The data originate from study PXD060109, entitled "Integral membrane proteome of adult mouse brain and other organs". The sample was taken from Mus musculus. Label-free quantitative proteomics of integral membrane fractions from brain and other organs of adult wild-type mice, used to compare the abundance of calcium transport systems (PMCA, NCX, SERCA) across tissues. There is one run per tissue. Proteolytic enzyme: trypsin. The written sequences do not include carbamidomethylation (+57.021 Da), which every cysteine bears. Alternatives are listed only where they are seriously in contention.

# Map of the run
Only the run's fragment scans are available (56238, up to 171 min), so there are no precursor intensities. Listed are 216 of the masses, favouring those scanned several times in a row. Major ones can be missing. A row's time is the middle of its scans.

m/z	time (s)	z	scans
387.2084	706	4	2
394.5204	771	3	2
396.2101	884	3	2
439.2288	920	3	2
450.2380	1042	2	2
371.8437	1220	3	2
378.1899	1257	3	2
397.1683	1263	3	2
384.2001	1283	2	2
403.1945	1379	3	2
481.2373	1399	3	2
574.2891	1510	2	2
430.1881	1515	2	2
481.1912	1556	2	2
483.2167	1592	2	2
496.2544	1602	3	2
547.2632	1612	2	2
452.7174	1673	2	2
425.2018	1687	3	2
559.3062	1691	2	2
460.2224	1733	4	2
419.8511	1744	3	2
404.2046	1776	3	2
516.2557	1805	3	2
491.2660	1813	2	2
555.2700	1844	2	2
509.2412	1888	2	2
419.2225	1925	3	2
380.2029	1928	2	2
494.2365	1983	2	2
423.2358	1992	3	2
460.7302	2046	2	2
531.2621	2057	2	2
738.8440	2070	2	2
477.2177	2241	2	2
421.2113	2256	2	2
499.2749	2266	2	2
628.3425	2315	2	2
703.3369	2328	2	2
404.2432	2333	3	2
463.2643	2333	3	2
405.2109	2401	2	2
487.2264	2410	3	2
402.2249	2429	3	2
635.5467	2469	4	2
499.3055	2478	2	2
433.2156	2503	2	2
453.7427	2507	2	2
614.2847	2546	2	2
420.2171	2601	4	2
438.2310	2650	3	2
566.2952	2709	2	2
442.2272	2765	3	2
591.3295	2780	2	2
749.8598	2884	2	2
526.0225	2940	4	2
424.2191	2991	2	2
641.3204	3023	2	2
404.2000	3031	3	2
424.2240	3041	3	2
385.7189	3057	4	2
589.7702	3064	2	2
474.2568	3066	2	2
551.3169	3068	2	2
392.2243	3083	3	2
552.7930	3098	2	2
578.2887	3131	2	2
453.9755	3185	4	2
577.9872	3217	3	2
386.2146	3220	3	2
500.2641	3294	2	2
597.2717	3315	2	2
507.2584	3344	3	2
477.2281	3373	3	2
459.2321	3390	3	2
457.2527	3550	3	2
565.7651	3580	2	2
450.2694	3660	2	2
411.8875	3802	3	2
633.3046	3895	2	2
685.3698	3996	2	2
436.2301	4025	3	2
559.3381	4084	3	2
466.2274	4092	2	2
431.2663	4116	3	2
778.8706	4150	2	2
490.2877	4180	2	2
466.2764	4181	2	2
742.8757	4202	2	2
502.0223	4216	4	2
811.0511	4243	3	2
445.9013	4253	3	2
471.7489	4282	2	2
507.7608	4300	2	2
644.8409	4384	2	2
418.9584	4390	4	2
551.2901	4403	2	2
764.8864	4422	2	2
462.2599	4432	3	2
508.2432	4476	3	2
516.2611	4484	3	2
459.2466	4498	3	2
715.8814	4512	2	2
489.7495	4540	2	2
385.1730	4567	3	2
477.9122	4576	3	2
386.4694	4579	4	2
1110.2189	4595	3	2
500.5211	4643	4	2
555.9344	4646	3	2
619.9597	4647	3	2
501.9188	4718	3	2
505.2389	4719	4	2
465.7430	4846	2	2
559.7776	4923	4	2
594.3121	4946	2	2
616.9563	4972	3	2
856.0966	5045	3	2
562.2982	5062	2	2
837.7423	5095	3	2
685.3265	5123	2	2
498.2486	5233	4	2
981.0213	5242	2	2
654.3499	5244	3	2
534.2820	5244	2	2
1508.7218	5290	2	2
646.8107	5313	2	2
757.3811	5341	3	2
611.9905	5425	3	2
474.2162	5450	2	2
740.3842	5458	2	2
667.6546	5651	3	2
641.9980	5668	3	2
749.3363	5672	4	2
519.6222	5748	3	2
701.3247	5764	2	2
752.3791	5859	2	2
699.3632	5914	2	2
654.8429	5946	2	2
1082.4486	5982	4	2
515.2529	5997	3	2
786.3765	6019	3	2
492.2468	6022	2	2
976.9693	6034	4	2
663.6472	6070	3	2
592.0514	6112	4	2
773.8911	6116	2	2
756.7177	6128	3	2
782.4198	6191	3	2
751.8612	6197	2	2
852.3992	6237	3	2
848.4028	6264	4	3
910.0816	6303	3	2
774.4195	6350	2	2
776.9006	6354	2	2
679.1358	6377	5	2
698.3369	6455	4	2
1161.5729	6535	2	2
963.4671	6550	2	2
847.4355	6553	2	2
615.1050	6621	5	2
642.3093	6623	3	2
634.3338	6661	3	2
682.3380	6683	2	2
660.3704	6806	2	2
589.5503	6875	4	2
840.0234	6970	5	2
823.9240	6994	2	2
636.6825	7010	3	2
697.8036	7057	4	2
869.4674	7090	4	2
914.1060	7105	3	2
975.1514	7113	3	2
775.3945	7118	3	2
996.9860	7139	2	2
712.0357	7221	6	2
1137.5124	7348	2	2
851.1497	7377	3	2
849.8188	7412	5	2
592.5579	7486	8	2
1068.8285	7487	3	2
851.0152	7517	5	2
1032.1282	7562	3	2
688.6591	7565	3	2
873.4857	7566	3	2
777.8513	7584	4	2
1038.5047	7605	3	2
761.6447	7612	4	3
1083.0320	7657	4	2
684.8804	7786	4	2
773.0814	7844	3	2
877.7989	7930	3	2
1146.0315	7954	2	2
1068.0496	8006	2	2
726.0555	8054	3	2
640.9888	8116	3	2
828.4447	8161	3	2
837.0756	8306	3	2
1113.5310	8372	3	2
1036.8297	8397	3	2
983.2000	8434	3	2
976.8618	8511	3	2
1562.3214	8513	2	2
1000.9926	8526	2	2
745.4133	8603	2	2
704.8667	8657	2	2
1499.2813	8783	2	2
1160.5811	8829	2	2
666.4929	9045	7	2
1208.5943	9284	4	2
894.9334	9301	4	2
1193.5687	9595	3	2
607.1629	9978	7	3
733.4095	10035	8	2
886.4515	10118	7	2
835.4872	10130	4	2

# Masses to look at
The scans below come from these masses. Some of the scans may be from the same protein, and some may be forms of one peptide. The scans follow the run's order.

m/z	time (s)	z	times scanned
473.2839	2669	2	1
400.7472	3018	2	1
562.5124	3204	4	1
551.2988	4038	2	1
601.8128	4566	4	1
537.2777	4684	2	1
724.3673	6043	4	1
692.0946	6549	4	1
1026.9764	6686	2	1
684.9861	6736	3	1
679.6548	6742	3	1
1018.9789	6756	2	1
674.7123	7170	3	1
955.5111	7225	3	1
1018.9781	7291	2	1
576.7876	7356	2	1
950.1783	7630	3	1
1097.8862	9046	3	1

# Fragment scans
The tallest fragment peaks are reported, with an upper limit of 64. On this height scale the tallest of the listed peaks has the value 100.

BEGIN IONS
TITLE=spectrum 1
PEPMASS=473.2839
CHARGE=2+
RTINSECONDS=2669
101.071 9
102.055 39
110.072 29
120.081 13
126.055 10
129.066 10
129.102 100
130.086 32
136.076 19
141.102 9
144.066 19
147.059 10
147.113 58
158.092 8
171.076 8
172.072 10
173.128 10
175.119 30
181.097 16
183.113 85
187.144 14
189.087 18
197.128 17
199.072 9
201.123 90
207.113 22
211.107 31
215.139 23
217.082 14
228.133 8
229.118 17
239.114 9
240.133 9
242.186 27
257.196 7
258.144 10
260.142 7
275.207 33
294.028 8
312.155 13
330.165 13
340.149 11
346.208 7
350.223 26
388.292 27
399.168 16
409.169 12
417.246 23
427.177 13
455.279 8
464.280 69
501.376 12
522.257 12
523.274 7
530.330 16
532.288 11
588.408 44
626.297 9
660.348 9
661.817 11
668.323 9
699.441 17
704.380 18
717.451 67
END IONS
Labelled peaks:
147.113,y1 +K
275.207,y2 +K
388.292,y3 +L
501.376,y4 +I
588.408,y5 +S
717.451,y6 +E
229.118,b2 +EV
129.102,y1-H2O
130.086,y1-NH3
257.196,y2-H2O
699.441,y6-H2O
350.223,y6-H2O^2
211.107,b2-H2O
340.149,b3-H2O
102.055,a1
201.123,a2
330.165,a3
464.280,prec-H2O^2
189.087,int ES-CO
199.072,int ES-H2O
217.082,int ES
242.186,int LK
Best candidate: EVESILKK (confident, 99%)

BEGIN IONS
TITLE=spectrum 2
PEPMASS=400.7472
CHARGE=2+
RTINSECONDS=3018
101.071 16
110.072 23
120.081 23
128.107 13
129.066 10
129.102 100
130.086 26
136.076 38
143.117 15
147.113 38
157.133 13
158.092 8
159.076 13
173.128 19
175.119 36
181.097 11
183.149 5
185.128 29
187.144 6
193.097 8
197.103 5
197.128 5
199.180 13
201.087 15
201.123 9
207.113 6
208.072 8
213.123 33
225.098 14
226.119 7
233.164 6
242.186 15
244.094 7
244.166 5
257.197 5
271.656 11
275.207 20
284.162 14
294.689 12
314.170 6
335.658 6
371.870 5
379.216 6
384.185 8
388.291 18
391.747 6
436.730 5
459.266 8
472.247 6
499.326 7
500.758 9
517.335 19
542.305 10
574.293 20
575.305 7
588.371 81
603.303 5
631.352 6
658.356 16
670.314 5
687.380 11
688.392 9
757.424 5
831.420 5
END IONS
Labelled peaks:
147.113,y1 +K
275.207,y2 +K
388.291,y3 +I
517.335,y4 +E
588.371,y5 +A
294.689,y5^2
213.123,b2 +(+27.99)-AI
284.162,b3 +A
129.102,y1-H2O
130.086,y1-NH3
257.197,y2-H2O
499.326,y4-H2O
185.128,a2
314.170,int IAE
Best candidate: (+27.99)-AIAEIKK (fairly confident, 85%)

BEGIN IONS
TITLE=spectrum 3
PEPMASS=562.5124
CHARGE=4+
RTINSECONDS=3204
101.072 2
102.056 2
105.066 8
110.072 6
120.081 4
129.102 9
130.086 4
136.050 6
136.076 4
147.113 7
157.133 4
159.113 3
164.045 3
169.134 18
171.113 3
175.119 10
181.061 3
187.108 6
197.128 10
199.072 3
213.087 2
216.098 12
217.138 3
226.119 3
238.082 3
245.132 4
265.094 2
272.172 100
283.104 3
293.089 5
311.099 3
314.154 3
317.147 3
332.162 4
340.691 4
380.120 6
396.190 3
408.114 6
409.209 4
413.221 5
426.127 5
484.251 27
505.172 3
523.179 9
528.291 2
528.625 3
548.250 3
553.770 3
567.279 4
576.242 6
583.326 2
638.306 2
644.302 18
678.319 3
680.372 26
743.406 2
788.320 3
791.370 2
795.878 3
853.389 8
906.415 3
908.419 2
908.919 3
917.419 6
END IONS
Labelled peaks:
147.113,y1 +K
567.279,y5
791.370,y7 +SH
396.190,y7^2
795.878,y14^2
853.389,y15^2 +D
917.419,y16^2 +Q
644.302,y17^3 +P
216.098,b2 +SQ
317.147,b3 +T
129.102,y1-H2O
130.086,y1-NH3
908.419,y16-H2O^2
908.919,y16-NH3^2
199.072,b2-NH3
101.072,imm. Q
102.056,imm. E
110.072,imm. H
120.081,imm. F
Best candidate: SQTPQDTNRAEIDSHSFGEK (fairly confident, 90%)

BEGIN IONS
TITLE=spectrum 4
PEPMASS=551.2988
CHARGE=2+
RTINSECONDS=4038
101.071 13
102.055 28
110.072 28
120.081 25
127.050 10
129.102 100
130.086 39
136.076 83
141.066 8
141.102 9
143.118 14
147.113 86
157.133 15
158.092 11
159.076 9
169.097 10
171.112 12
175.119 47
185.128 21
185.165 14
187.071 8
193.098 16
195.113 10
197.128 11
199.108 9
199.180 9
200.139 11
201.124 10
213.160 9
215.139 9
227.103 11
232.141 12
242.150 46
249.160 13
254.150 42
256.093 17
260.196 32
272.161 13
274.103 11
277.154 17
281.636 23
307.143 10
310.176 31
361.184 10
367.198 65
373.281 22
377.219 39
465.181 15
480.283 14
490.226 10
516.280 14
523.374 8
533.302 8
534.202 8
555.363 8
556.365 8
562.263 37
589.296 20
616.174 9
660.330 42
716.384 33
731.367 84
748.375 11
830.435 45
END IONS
Labelled peaks:
175.119,y1 +R
232.141,y2 +G
361.184,y3 +E
490.226,y4 +E
589.296,y5 +V
660.330,y6 +A
731.367,y7 +A
830.435,y8 +V
159.076,b2 +AS
272.161,b3 +I
158.092,y1-NH3
141.066,b2-H2O
254.150,b3-H2O
242.150,int VAA
102.055,imm. E
Best candidate: ASIVAAVEEGR (confident, 99%)

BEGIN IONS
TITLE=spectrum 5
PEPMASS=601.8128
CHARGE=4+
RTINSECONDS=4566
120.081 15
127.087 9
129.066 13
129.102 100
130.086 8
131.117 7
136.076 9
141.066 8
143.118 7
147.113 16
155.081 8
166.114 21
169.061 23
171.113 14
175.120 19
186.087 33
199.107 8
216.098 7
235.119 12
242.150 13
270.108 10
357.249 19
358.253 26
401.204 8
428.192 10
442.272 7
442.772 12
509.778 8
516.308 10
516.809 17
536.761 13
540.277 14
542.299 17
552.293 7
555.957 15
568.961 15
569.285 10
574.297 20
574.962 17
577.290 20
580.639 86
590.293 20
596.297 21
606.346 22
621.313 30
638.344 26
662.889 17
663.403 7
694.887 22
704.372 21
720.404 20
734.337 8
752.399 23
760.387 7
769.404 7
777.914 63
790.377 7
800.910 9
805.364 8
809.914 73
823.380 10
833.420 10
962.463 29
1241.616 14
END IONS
Labelled peaks:
175.120,y1 +R
166.114,y2^2 +R
574.297,y9^2
242.150,b4^2
577.290,b11-NH3^2
Best candidate: KPQ(+0.98)KTTSPTAESVRPTESM(+15.99)RR (doubtful, 15%); KP(+15.99)QKTTSPTAESVRPTESMRR selected as M+1 (doubtful, 15%)

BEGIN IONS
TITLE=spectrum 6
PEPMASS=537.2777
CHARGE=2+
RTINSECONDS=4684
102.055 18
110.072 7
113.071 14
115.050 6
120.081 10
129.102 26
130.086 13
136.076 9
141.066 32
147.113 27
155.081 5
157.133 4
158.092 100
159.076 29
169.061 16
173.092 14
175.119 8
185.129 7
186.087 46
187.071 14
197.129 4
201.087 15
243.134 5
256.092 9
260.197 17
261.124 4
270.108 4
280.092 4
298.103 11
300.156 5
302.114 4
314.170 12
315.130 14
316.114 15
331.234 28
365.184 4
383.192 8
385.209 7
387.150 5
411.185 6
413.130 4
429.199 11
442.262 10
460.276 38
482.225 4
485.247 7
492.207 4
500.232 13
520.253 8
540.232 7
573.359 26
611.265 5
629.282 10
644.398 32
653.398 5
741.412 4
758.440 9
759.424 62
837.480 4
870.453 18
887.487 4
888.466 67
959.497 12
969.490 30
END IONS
Labelled peaks:
147.113,y1 +K
260.197,y2 +L
331.234,y3 +A
460.276,y4 +E
573.359,y5 +I
644.398,y6 +A
759.424,y7 +S(+27.99)
888.466,y8 +E
959.497,y9 +A
186.087,b2 +NA
315.130,b3 +E
129.102,y1-H2O
130.086,y1-NH3
442.262,y4-H2O
741.412,y7-H2O
870.453,y8-H2O
169.061,b2-NH3
298.103,b3-NH3
413.130,b4-NH3
158.092,a2
157.133,int AI-CO
159.076,int S(+27.99)A-CO
173.092,int AE-CO
185.129,int AI
187.071,int S(+27.99)A
201.087,int AE
243.134,int IE
300.156,int S(+27.99)AI
314.170,int AIE
316.114,int AES(+27.99)
385.209,int AIEA
387.150,int AES(+27.99)A
429.199,int ES(+27.99)AI
102.055,imm. E
Best candidate: NAES(+27.99)AIEALK (fairly confident, 90%)

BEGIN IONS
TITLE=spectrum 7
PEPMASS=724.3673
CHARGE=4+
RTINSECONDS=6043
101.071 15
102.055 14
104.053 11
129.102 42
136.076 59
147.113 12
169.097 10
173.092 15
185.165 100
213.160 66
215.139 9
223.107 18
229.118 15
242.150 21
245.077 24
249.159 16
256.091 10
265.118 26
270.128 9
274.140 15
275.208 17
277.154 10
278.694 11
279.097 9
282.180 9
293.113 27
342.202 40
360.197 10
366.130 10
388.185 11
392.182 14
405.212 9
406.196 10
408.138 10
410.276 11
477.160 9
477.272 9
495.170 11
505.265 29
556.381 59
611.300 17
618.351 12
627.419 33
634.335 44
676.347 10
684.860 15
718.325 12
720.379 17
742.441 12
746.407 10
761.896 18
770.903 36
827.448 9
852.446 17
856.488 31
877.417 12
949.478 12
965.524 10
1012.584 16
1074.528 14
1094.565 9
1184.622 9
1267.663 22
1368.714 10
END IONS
Labelled peaks:
147.113,y1 +K
275.208,y2 +K
556.381,y5 +PAL
278.694,y5^2
627.419,y6 +A
742.441,y7 +D
856.488,y8 +N
1012.584,y10 +GV
1184.622,y12 +GD
213.160,b2 +IV
342.202,b3 +E
129.102,y1-H2O
1267.663,y13-H2O
634.335,y13-H2O^2
1368.714,y14-CH4SO
185.165,a2
282.180,int PAL
410.276,int PALK
101.071,imm. Q
102.055,imm. E
104.053,imm. M
Best candidate: IVENLQSFNEITAM(+15.99)TGDGVNDAPALKK selected as M+3 (leaning, 70%); IVENLQSFN(+0.98)EITAM(+15.99)TGDGVNDAPALKK selected as M+2 (doubtful, 10%); IVEN(+0.98)LQSFNEITAM(+15.99)TGDGVNDAPALKK selected as M+2 (doubtful, 5%)

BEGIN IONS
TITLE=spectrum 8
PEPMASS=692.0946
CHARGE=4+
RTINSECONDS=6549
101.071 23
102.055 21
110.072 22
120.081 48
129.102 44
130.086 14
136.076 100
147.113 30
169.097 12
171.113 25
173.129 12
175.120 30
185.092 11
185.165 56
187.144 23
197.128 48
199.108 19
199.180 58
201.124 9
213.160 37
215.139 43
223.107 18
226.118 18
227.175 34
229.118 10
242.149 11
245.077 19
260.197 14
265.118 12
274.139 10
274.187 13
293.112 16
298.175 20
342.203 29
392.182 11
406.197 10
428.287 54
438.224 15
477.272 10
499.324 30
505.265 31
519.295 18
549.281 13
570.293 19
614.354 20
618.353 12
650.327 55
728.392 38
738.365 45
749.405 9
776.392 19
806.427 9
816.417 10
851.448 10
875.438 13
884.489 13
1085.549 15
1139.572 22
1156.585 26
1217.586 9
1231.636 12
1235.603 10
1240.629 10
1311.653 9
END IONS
Labelled peaks:
147.113,y1 +K
260.197,y2 +L
428.287,y4 +PA
499.324,y5 +A
614.354,y6 +D
728.392,y7 +N
884.489,y9 +GV
213.160,b2 +IV
342.203,b3 +E
129.102,y1-H2O
130.086,y1-NH3
1139.572,y12-H2O
570.293,y12-H2O^2
1311.653,y14-CH4SO
185.165,a2
101.071,imm. Q
102.055,imm. E
120.081,imm. F
Best candidate: IVENLQSFNEITAM(+15.99)TGDGVNDAPALK selected as M+2 (fairly confident, 90%)

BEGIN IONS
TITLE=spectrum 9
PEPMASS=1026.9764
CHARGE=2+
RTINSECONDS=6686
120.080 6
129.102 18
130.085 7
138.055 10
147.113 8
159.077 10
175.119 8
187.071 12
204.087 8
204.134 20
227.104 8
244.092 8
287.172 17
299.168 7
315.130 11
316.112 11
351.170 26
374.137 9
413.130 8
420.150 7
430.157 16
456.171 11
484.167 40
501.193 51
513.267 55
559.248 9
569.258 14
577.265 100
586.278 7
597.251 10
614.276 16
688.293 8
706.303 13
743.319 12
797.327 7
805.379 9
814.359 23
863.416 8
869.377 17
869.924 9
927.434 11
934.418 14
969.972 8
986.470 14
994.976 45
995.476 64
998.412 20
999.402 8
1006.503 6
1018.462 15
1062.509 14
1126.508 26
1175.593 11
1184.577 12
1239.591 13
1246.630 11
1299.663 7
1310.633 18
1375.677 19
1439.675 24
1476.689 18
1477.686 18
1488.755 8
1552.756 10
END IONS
Compared with scan 6, this peptide measures about 979.40 Da heavier. The peaks in common include that scan's b3 and y1. Moved by the same mass: scan 6's y2 to 1239.591 (y10 here), y3 to 1310.633 (y11 here), y4 to 1439.675 (y12 here), y5 to 1552.756 (y13 here).
Labelled peaks:
147.113,y1 +K
204.134,y2 +G
351.170,y3 +M(+15.99)
577.265,y5 +PE
706.303,y6 +E
869.377,y7 +Y
998.412,y8 +E
1126.508,y9 +K
1239.591,y10 +L
1310.633,y11 +A
1439.675,y12 +E
1552.756,y13 +I
315.130,b3 +NAE
430.157,b4 +S(+27.99)
501.193,b5 +A
614.276,b6 +I
743.319,b7 +E
814.359,b8 +A
927.434,b9 +L
1184.577,b11 +KE
1476.689,b13 +YE
129.102,y1-H2O
130.085,y1-NH3
287.172,y3-CH4SO
513.267,y5-CH4SO
559.248,y5-H2O
688.293,y6-H2O
934.418,y8-CH4SO
1062.509,y9-CH4SO
1175.593,y10-CH4SO
1246.630,y11-CH4SO
1375.677,y12-CH4SO
1488.755,y13-CH4SO
413.130,b4-NH3
484.167,b5-NH3
597.251,b6-NH3
797.327,b8-NH3
586.278,a6
994.976,prec-CH4SO^2
1018.462,prec-NH3^2
159.077,int S(+27.99)A-CO
187.071,int S(+27.99)A
227.104,int EP
316.112,int AES(+27.99)
374.137,int PEM(+15.99)
995.476,prec-CH4SO^2 isotope
1477.686,b13 isotope
Best candidate: NAES(+27.99)AIEALKEYEPEM(+15.99)GK (fairly confident, 90%)

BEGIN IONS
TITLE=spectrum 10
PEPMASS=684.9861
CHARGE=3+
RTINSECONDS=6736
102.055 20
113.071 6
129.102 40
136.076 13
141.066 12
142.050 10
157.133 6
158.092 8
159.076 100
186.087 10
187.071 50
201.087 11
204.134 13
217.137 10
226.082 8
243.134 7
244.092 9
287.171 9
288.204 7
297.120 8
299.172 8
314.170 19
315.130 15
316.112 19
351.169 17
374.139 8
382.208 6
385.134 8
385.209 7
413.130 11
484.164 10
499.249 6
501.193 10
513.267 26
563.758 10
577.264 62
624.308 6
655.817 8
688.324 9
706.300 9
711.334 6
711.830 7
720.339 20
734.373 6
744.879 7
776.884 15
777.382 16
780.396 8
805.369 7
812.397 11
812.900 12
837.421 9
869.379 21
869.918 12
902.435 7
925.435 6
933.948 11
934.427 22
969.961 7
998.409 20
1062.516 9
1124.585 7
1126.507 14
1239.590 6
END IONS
Same neutral mass as scan 9, at another charge. The peaks in common include that scan's b5, y2, y3, y5, y6, y8, y9 and y10.
Labelled peaks:
204.134,y2 +GK
351.169,y3 +M(+15.99)
577.264,y5 +PE
706.300,y6 +E
998.409,y8 +EY
1126.507,y9 +K
563.758,y9^2
1239.590,y10 +L
655.817,y11^2 +A
720.339,y12^2 +E
776.884,y13^2 +I
812.397,y14^2 +A
869.918,y15^2 +S(+27.99)
934.427,y16^2 +E
969.961,y17^2 +A
186.087,b2 +NA
315.130,b3 +E
501.193,b5 +S(+27.99)A
129.102,y1-H2O
287.171,y3-CH4SO
513.267,y5-CH4SO
805.369,y7-CH4SO
711.334,y12-H2O^2
711.830,y12-NH3^2
744.879,y13-CH4SO^2
780.396,y14-CH4SO^2
902.435,y16-CH4SO^2
925.435,y16-H2O^2
297.120,b3-H2O
413.130,b4-NH3
484.164,b5-NH3
158.092,a2
159.076,int S(+27.99)A-CO
187.071,int S(+27.99)A
201.087,int AE
243.134,int IE
314.170,int AIE
316.112,int AES(+27.99)
374.139,int PEM(+15.99)
385.209,int AIEA
102.055,imm. E
136.076,imm. Y
777.382,y13^2 isotope
812.900,y14^2 isotope
Best candidate: NAES(+27.99)AIEALKEYEPEM(+15.99)GK (fairly confident, 90%)

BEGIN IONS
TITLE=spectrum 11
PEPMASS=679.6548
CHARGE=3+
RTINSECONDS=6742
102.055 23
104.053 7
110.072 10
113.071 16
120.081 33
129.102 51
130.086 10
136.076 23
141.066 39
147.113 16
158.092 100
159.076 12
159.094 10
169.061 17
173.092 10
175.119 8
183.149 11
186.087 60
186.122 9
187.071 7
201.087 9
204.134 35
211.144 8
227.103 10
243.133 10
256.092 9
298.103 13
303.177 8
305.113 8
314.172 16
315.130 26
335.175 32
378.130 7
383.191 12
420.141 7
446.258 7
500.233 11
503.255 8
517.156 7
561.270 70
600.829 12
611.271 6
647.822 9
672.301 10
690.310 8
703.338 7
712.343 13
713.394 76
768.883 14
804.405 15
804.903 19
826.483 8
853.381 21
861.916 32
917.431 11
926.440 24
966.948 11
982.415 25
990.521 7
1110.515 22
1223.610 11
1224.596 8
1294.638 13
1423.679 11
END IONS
Compared with scan 10, this peptide measures about 15.99 Da lighter. The peaks in common include scan 10's b2, b3 and y2. Moved by the same mass: that scan's y3 to 335.175, y5 to 561.270, y6 to 690.310, y8 to 982.415, y9 to 1110.515.
Labelled peaks:
147.113,y1 +K
204.134,y2 +G
335.175,y3 +M
561.270,y5 +PE
690.310,y6 +E
853.381,y7 +Y
982.415,y8 +E
1110.515,y9 +K
1223.610,y10 +L
1294.638,y11 +A
647.822,y11^2
1423.679,y12 +E
712.343,y12^2
768.883,y13^2 +I
804.405,y14^2 +A
861.916,y15^2 +S(+27.99)
926.440,y16^2 +E
186.087,b2 +NA
315.130,b3 +E
129.102,y1-H2O
130.086,y1-NH3
186.122,y2-H2O
672.301,y6-H2O
703.338,y12-H2O^2
169.061,b2-NH3
298.103,b3-NH3
158.092,a2
159.076,int S(+27.99)A-CO
173.092,int AE-CO
187.071,int S(+27.99)A
201.087,int AE
227.103,int EP
243.133,int IE
314.172,int AIE
102.055,imm. E
104.053,imm. M
136.076,imm. Y
159.094,a2 isotope
804.903,y14^2 isotope
Best candidate: NAES(+27.99)AIEALKEYEPEMGK (fairly confident, 90%)

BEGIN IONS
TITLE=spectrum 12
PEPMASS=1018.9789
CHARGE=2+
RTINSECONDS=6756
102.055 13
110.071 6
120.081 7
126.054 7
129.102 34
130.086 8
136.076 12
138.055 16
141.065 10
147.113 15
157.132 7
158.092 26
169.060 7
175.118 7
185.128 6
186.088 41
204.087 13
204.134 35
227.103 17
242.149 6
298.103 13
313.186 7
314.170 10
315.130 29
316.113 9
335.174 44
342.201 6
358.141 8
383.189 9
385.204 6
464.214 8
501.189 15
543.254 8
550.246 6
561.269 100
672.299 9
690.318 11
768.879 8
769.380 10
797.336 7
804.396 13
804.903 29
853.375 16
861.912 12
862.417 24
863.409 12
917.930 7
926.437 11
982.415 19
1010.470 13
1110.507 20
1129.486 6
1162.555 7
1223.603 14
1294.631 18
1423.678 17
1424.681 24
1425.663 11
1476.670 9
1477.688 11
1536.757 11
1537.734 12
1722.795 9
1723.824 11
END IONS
The same neutral mass as scan 11, in a different charge state and at about the same time. The peaks in common include that scan's y9, y10, y11, y12, y13^2, y14^2, y15^2 and y16^2.
Labelled peaks:
147.113,y1 +K
204.134,y2 +G
335.174,y3 +M
464.214,y4 +E
561.269,y5 +P
690.318,y6 +E
853.375,y7 +Y
982.415,y8 +E
1110.507,y9 +K
1223.603,y10 +L
1294.631,y11 +A
1423.678,y12 +E
1536.757,y13 +I
768.879,y13^2
804.396,y14^2 +A
1722.795,y15 +S(+27.99)
861.912,y15^2
926.437,y16^2 +E
186.088,b2 +NA
315.130,b3 +E
501.189,b5 +S(+27.99)A
1476.670,b13
129.102,y1-H2O
130.086,y1-NH3
543.254,y5-H2O
672.299,y6-H2O
917.930,y16-NH3^2
169.060,b2-NH3
298.103,b3-NH3
797.336,b8-NH3
158.092,a2
1010.470,prec-NH3^2
157.132,int AI-CO
185.128,int AI
227.103,int EP
314.170,int AIE
316.113,int AES(+27.99)
358.141,int PEM
385.204,int AIEA
550.246,int KEYE
102.055,imm. E
136.076,imm. Y
769.380,y13^2 isotope
862.417,y15^2 isotope
1424.681,y12 isotope
Best candidate: NAES(+27.99)AIEALKEYEPEMGK (fairly confident, 90%)

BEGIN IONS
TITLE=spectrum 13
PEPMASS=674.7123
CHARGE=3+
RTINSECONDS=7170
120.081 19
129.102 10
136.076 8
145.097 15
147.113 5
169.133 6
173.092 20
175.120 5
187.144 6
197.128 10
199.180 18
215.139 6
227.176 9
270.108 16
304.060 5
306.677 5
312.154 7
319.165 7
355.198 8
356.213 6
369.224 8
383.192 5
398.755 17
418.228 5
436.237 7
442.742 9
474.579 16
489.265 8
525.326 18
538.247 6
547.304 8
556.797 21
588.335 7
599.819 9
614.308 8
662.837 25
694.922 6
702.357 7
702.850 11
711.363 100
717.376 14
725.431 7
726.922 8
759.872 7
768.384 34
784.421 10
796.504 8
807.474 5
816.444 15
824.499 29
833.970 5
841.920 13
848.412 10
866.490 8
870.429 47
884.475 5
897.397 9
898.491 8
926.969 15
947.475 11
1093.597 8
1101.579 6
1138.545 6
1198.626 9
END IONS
Labelled peaks:
147.113,y1 +K
319.165,y3 +GD
418.228,y4 +V
489.265,y5 +A
588.335,y6 +V
717.376,y7 +E
816.444,y8 +V
1101.579,y11 +GDI
1198.626,y12 +P
599.819,y12^2
306.677,b5^2
725.431,b6 +I
824.499,b7 +V
1093.597,b10 +PGD
547.304,b10^2
129.102,y1-H2O
807.474,b7-NH3
Best candidate: IRARDIVPGDIVEVAVGDK (fairly confident, 90%)

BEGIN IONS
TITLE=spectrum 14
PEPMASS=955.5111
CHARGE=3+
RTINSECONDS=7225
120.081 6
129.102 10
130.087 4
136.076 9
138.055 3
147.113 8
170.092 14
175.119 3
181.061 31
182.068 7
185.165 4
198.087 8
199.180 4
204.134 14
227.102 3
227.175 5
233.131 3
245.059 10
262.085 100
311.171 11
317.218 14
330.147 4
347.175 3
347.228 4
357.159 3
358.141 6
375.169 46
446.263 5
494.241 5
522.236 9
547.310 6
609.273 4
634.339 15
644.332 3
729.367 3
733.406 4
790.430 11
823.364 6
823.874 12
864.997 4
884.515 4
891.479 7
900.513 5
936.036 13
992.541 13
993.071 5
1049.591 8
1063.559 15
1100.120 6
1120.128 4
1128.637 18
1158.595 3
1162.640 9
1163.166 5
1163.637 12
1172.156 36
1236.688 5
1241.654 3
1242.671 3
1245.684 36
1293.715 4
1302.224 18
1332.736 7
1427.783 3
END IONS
Labelled peaks:
147.113,y1 +K
204.134,y2 +G
317.218,y3 +L
446.263,y4 +E
547.310,y5 +T
900.513,y19^2
936.036,y20^2 +A
1049.591,y22^2 +NI
1100.120,y23^2 +T
1128.637,y24^2 +G
1172.156,y25^2 +S
1245.684,y26^2 +F
1302.224,y27^2 +L
262.085,b2 +NM(+15.99)
375.169,b3 +L
522.236,b4 +F
609.273,b5 +S
129.102,y1-H2O
130.087,y1-NH3
1120.128,y24-NH3^2
1163.637,y25-NH3^2
1236.688,y26-H2O^2
1293.715,y27-NH3^2
198.087,b2-CH4SO
245.059,b2-NH3
311.171,b3-CH4SO
357.159,b3-H2O
358.141,b3-NH3
347.175,a3
494.241,a4
120.081,imm. F
Best candidate: NM(+15.99)LFSGTNIASGKALGVAVATGLQTELGK (fairly confident, 90%)

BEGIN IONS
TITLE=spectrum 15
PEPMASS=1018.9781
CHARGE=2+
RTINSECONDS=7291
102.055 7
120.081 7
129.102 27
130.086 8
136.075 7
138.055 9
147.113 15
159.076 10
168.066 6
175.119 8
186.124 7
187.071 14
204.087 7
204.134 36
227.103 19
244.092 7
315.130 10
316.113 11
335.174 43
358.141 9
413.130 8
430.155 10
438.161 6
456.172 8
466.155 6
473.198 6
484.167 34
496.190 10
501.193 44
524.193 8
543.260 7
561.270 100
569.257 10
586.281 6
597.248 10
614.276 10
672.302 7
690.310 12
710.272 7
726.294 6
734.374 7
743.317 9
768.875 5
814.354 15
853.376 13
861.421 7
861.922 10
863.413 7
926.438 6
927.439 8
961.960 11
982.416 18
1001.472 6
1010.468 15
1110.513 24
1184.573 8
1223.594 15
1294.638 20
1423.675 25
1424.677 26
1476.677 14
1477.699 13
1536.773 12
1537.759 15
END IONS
The same neutral mass as scan 11, at another charge, but 9 min later. Shared peaks include scan 11's y8, y9, y10, y11, y12, y13^2, y15^2 and y16^2.
Labelled peaks:
147.113,y1 +K
204.134,y2 +G
335.174,y3 +M
561.270,y5 +PE
690.310,y6 +E
853.376,y7 +Y
982.416,y8 +E
1110.513,y9 +K
1223.594,y10 +L
1294.638,y11 +A
1423.675,y12 +E
1536.773,y13 +I
768.875,y13^2
861.922,y15^2 +S(+27.99)A
926.438,y16^2 +E
961.960,y17^2 +A
315.130,b3 +NAE
430.155,b4 +S(+27.99)
501.193,b5 +A
614.276,b6 +I
743.317,b7 +E
814.354,b8 +A
927.439,b9 +L
1184.573,b11 +KE
1476.677,b13 +YE
129.102,y1-H2O
130.086,y1-NH3
186.124,y2-H2O
543.260,y5-H2O
672.302,y6-H2O
413.130,b4-NH3
484.167,b5-NH3
597.248,b6-NH3
726.294,b7-NH3
473.198,a5
586.281,a6
1010.468,prec-NH3^2
159.076,int S(+27.99)A-CO
187.071,int S(+27.99)A
227.103,int EP
316.113,int AES(+27.99)
358.141,int PEM
102.055,imm. E
136.075,imm. Y
1424.677,y12 isotope
Best candidate: NAES(+27.99)AIEALKEYEPEMGK (fairly confident, 90%)

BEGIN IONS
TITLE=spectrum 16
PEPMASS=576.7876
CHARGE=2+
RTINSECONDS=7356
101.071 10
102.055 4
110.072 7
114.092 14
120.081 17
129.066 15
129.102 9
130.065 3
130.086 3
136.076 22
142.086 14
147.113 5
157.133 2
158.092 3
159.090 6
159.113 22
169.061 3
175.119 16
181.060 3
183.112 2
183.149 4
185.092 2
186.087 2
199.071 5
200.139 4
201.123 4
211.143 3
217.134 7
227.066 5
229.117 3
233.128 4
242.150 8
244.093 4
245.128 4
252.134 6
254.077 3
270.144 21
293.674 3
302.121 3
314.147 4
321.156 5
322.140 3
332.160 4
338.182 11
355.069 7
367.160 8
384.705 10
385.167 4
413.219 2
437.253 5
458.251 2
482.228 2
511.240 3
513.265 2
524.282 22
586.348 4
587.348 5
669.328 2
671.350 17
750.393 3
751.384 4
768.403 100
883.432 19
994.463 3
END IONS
Labelled peaks:
175.119,y1 +R
338.182,y2 +Y
437.253,y3 +V
524.282,y4 +S
671.350,y5 +F
768.403,y6 +P
384.705,y6^2
883.432,y7 +D
142.086,b1 +(+27.99)-L
270.144,b2 +Q
385.167,b3 +D
482.228,b4 +P
158.092,y1-NH3
321.156,y2-NH3
750.393,y6-H2O
751.384,y6-NH3
994.463,y8-NH3
252.134,b2-H2O
367.160,b3-H2O
114.092,a1
242.150,a2
217.134,int PF-CO
244.093,int QD
245.128,int PF
314.147,int PFS-H2O
332.160,int PFS
101.071,imm. Q
120.081,imm. F
136.076,imm. Y
Best candidate: (+27.99)-LQDPFSVYR (fairly confident, 85%)

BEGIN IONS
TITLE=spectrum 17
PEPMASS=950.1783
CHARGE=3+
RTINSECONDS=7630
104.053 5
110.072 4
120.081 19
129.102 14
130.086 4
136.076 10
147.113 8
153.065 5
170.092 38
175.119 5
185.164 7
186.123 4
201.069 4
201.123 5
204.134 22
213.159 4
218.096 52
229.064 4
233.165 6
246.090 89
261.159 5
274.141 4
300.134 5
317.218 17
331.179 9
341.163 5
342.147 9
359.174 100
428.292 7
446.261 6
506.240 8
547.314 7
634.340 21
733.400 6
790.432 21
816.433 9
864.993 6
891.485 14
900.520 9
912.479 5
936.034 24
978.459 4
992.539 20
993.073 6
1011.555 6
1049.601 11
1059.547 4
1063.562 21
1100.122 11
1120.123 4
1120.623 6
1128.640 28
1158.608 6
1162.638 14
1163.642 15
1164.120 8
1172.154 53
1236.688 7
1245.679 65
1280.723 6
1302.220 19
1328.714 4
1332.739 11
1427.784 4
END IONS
Relative to scan 14, the neutral mass is about 16.00 Da lighter. Recurring here: scan 14's y19^2, y20^2, y22^2, y23^2, y24^2, y25^2, y26^2 and y27^2. Moved by the same mass: that scan's b2 to 246.090, b3 to 359.174, b4 to 506.240.
Labelled peaks:
147.113,y1 +K
204.134,y2 +G
317.218,y3 +L
446.261,y4 +E
547.314,y5 +T
900.520,y19^2
936.034,y20^2 +A
1049.601,y22^2 +NI
1100.122,y23^2 +T
1128.640,y24^2 +G
1172.154,y25^2 +S
1245.679,y26^2 +F
1302.220,y27^2 +L
246.090,b2 +NM
359.174,b3 +L
506.240,b4 +F
978.459,b9
129.102,y1-H2O
130.086,y1-NH3
186.123,y2-H2O
1120.123,y24-NH3^2
1163.642,y25-NH3^2
1236.688,y26-H2O^2
229.064,b2-NH3
341.163,b3-H2O
342.147,b3-NH3
218.096,a2
331.179,a3
233.165,int LF-CO
261.159,int LF
104.053,imm. M
120.081,imm. F
1120.623,y24-NH3^2 isotope
Best candidate: NMLFSGTNIASGKALGVAVATGLQTELGK (fairly confident, 90%)

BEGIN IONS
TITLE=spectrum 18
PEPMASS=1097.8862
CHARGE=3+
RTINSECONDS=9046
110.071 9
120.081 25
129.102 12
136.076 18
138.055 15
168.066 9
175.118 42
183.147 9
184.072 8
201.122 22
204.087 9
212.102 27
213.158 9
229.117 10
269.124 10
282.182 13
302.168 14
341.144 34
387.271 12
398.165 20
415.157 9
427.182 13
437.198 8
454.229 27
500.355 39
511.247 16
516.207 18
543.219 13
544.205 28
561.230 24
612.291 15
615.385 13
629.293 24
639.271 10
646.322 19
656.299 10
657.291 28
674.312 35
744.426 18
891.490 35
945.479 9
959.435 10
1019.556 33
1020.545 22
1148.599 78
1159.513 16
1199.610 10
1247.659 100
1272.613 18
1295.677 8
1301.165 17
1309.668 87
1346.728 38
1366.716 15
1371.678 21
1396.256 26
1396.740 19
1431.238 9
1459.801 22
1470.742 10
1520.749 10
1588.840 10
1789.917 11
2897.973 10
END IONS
Labelled peaks:
175.118,y1 +R
387.271,y3 +LV
500.355,y4 +L
615.385,y5 +D
744.426,y6 +E
891.490,y7 +F
1019.556,y8 +Q
1148.599,y9 +E
1247.659,y10 +V
1346.728,y11 +V
1459.801,y12 +L
1588.840,y13 +E
561.230,b5
674.312,b6 +L
415.157,b4-NH3
543.219,b5-H2O
544.205,b5-NH3
656.299,b6-H2O
657.291,b6-NH3
646.322,a6
201.122,int SL
212.102,int PN
213.158,int LV
229.117,int VE
269.124,int GPN
341.144,int PNE
398.165,int GPNE
454.229,int PNEL
120.081,imm. F
136.076,imm. Y
Best candidate: YGPNELPTEEGKSLWELVVEQFEDLLVR selected as M+2 (fairly confident, 90%)

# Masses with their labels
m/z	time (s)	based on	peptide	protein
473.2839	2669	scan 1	EVESILKK	Bnip3
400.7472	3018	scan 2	(+27.99)-AIAEIKK	Sdhb (or a close relative)
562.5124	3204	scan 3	SQTPQDTNRAEIDSHSFGEK	Bnip3
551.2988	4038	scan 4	ASIVAAVEEGR	Atp2a3
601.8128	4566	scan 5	KPQ(+0.98)KTTSPTAESVRPTESM(+15.99)RR (only a guess)	Lipe, if the peptide is right
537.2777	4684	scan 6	NAES(+27.99)AIEALK	Atp2a3
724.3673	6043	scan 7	IVENLQSFNEITAM(+15.99)TGDGVNDAPALKK selected as M+3 (uncertain)	Atp2a3
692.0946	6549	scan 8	IVENLQSFNEITAM(+15.99)TGDGVNDAPALK selected as M+2	Atp2a3
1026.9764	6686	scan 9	NAES(+27.99)AIEALKEYEPEM(+15.99)GK	Atp2a3
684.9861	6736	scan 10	NAES(+27.99)AIEALKEYEPEM(+15.99)GK	Atp2a3
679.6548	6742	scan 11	NAES(+27.99)AIEALKEYEPEMGK	Atp2a3
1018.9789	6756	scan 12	NAES(+27.99)AIEALKEYEPEMGK	Atp2a3
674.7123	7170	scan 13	IRARDIVPGDIVEVAVGDK	Atp2a3
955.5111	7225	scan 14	NM(+15.99)LFSGTNIASGKALGVAVATGLQTELGK	Atp2a3
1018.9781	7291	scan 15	NAES(+27.99)AIEALKEYEPEMGK	Atp2a3
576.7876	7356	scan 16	(+27.99)-LQDPFSVYR	Sdhb
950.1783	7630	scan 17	NMLFSGTNIASGKALGVAVATGLQTELGK	Atp2a3
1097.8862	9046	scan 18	YGPNELPTEEGKSLWELVVEQFEDLLVR selected as M+2	Atp2a3

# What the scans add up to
- Scans 1 and 3: 2 peptides of BCL2/adenovirus E1B 19 kDa protein-interacting protein 3 (Bnip3, O55003). These scans cover residues 64-83 and 98-105 of its 187 residues.
- Scans 2 and 16: 2 peptides of Succinate dehydrogenase [ubiquinone] iron-sulfur subunit, mitochondrial (Sdhb, Q9CQA3). These scans cover residues 236-244 and 264-270 of its 282 residues. 1 of the peptides could also come from a close relative.
- Scans 4, 6, 7, 8, 9, 10, 11, 12, 13, 14, 15, 17 and 18: 8 peptides of Sarcoplasmic/endoplasmic reticulum calcium ATPase 3 (Atp2a3, Q64518). These scans cover residues 36-63, 111-128, 140-158, 206-234, 687-713 and 741-751 of its 999 residues.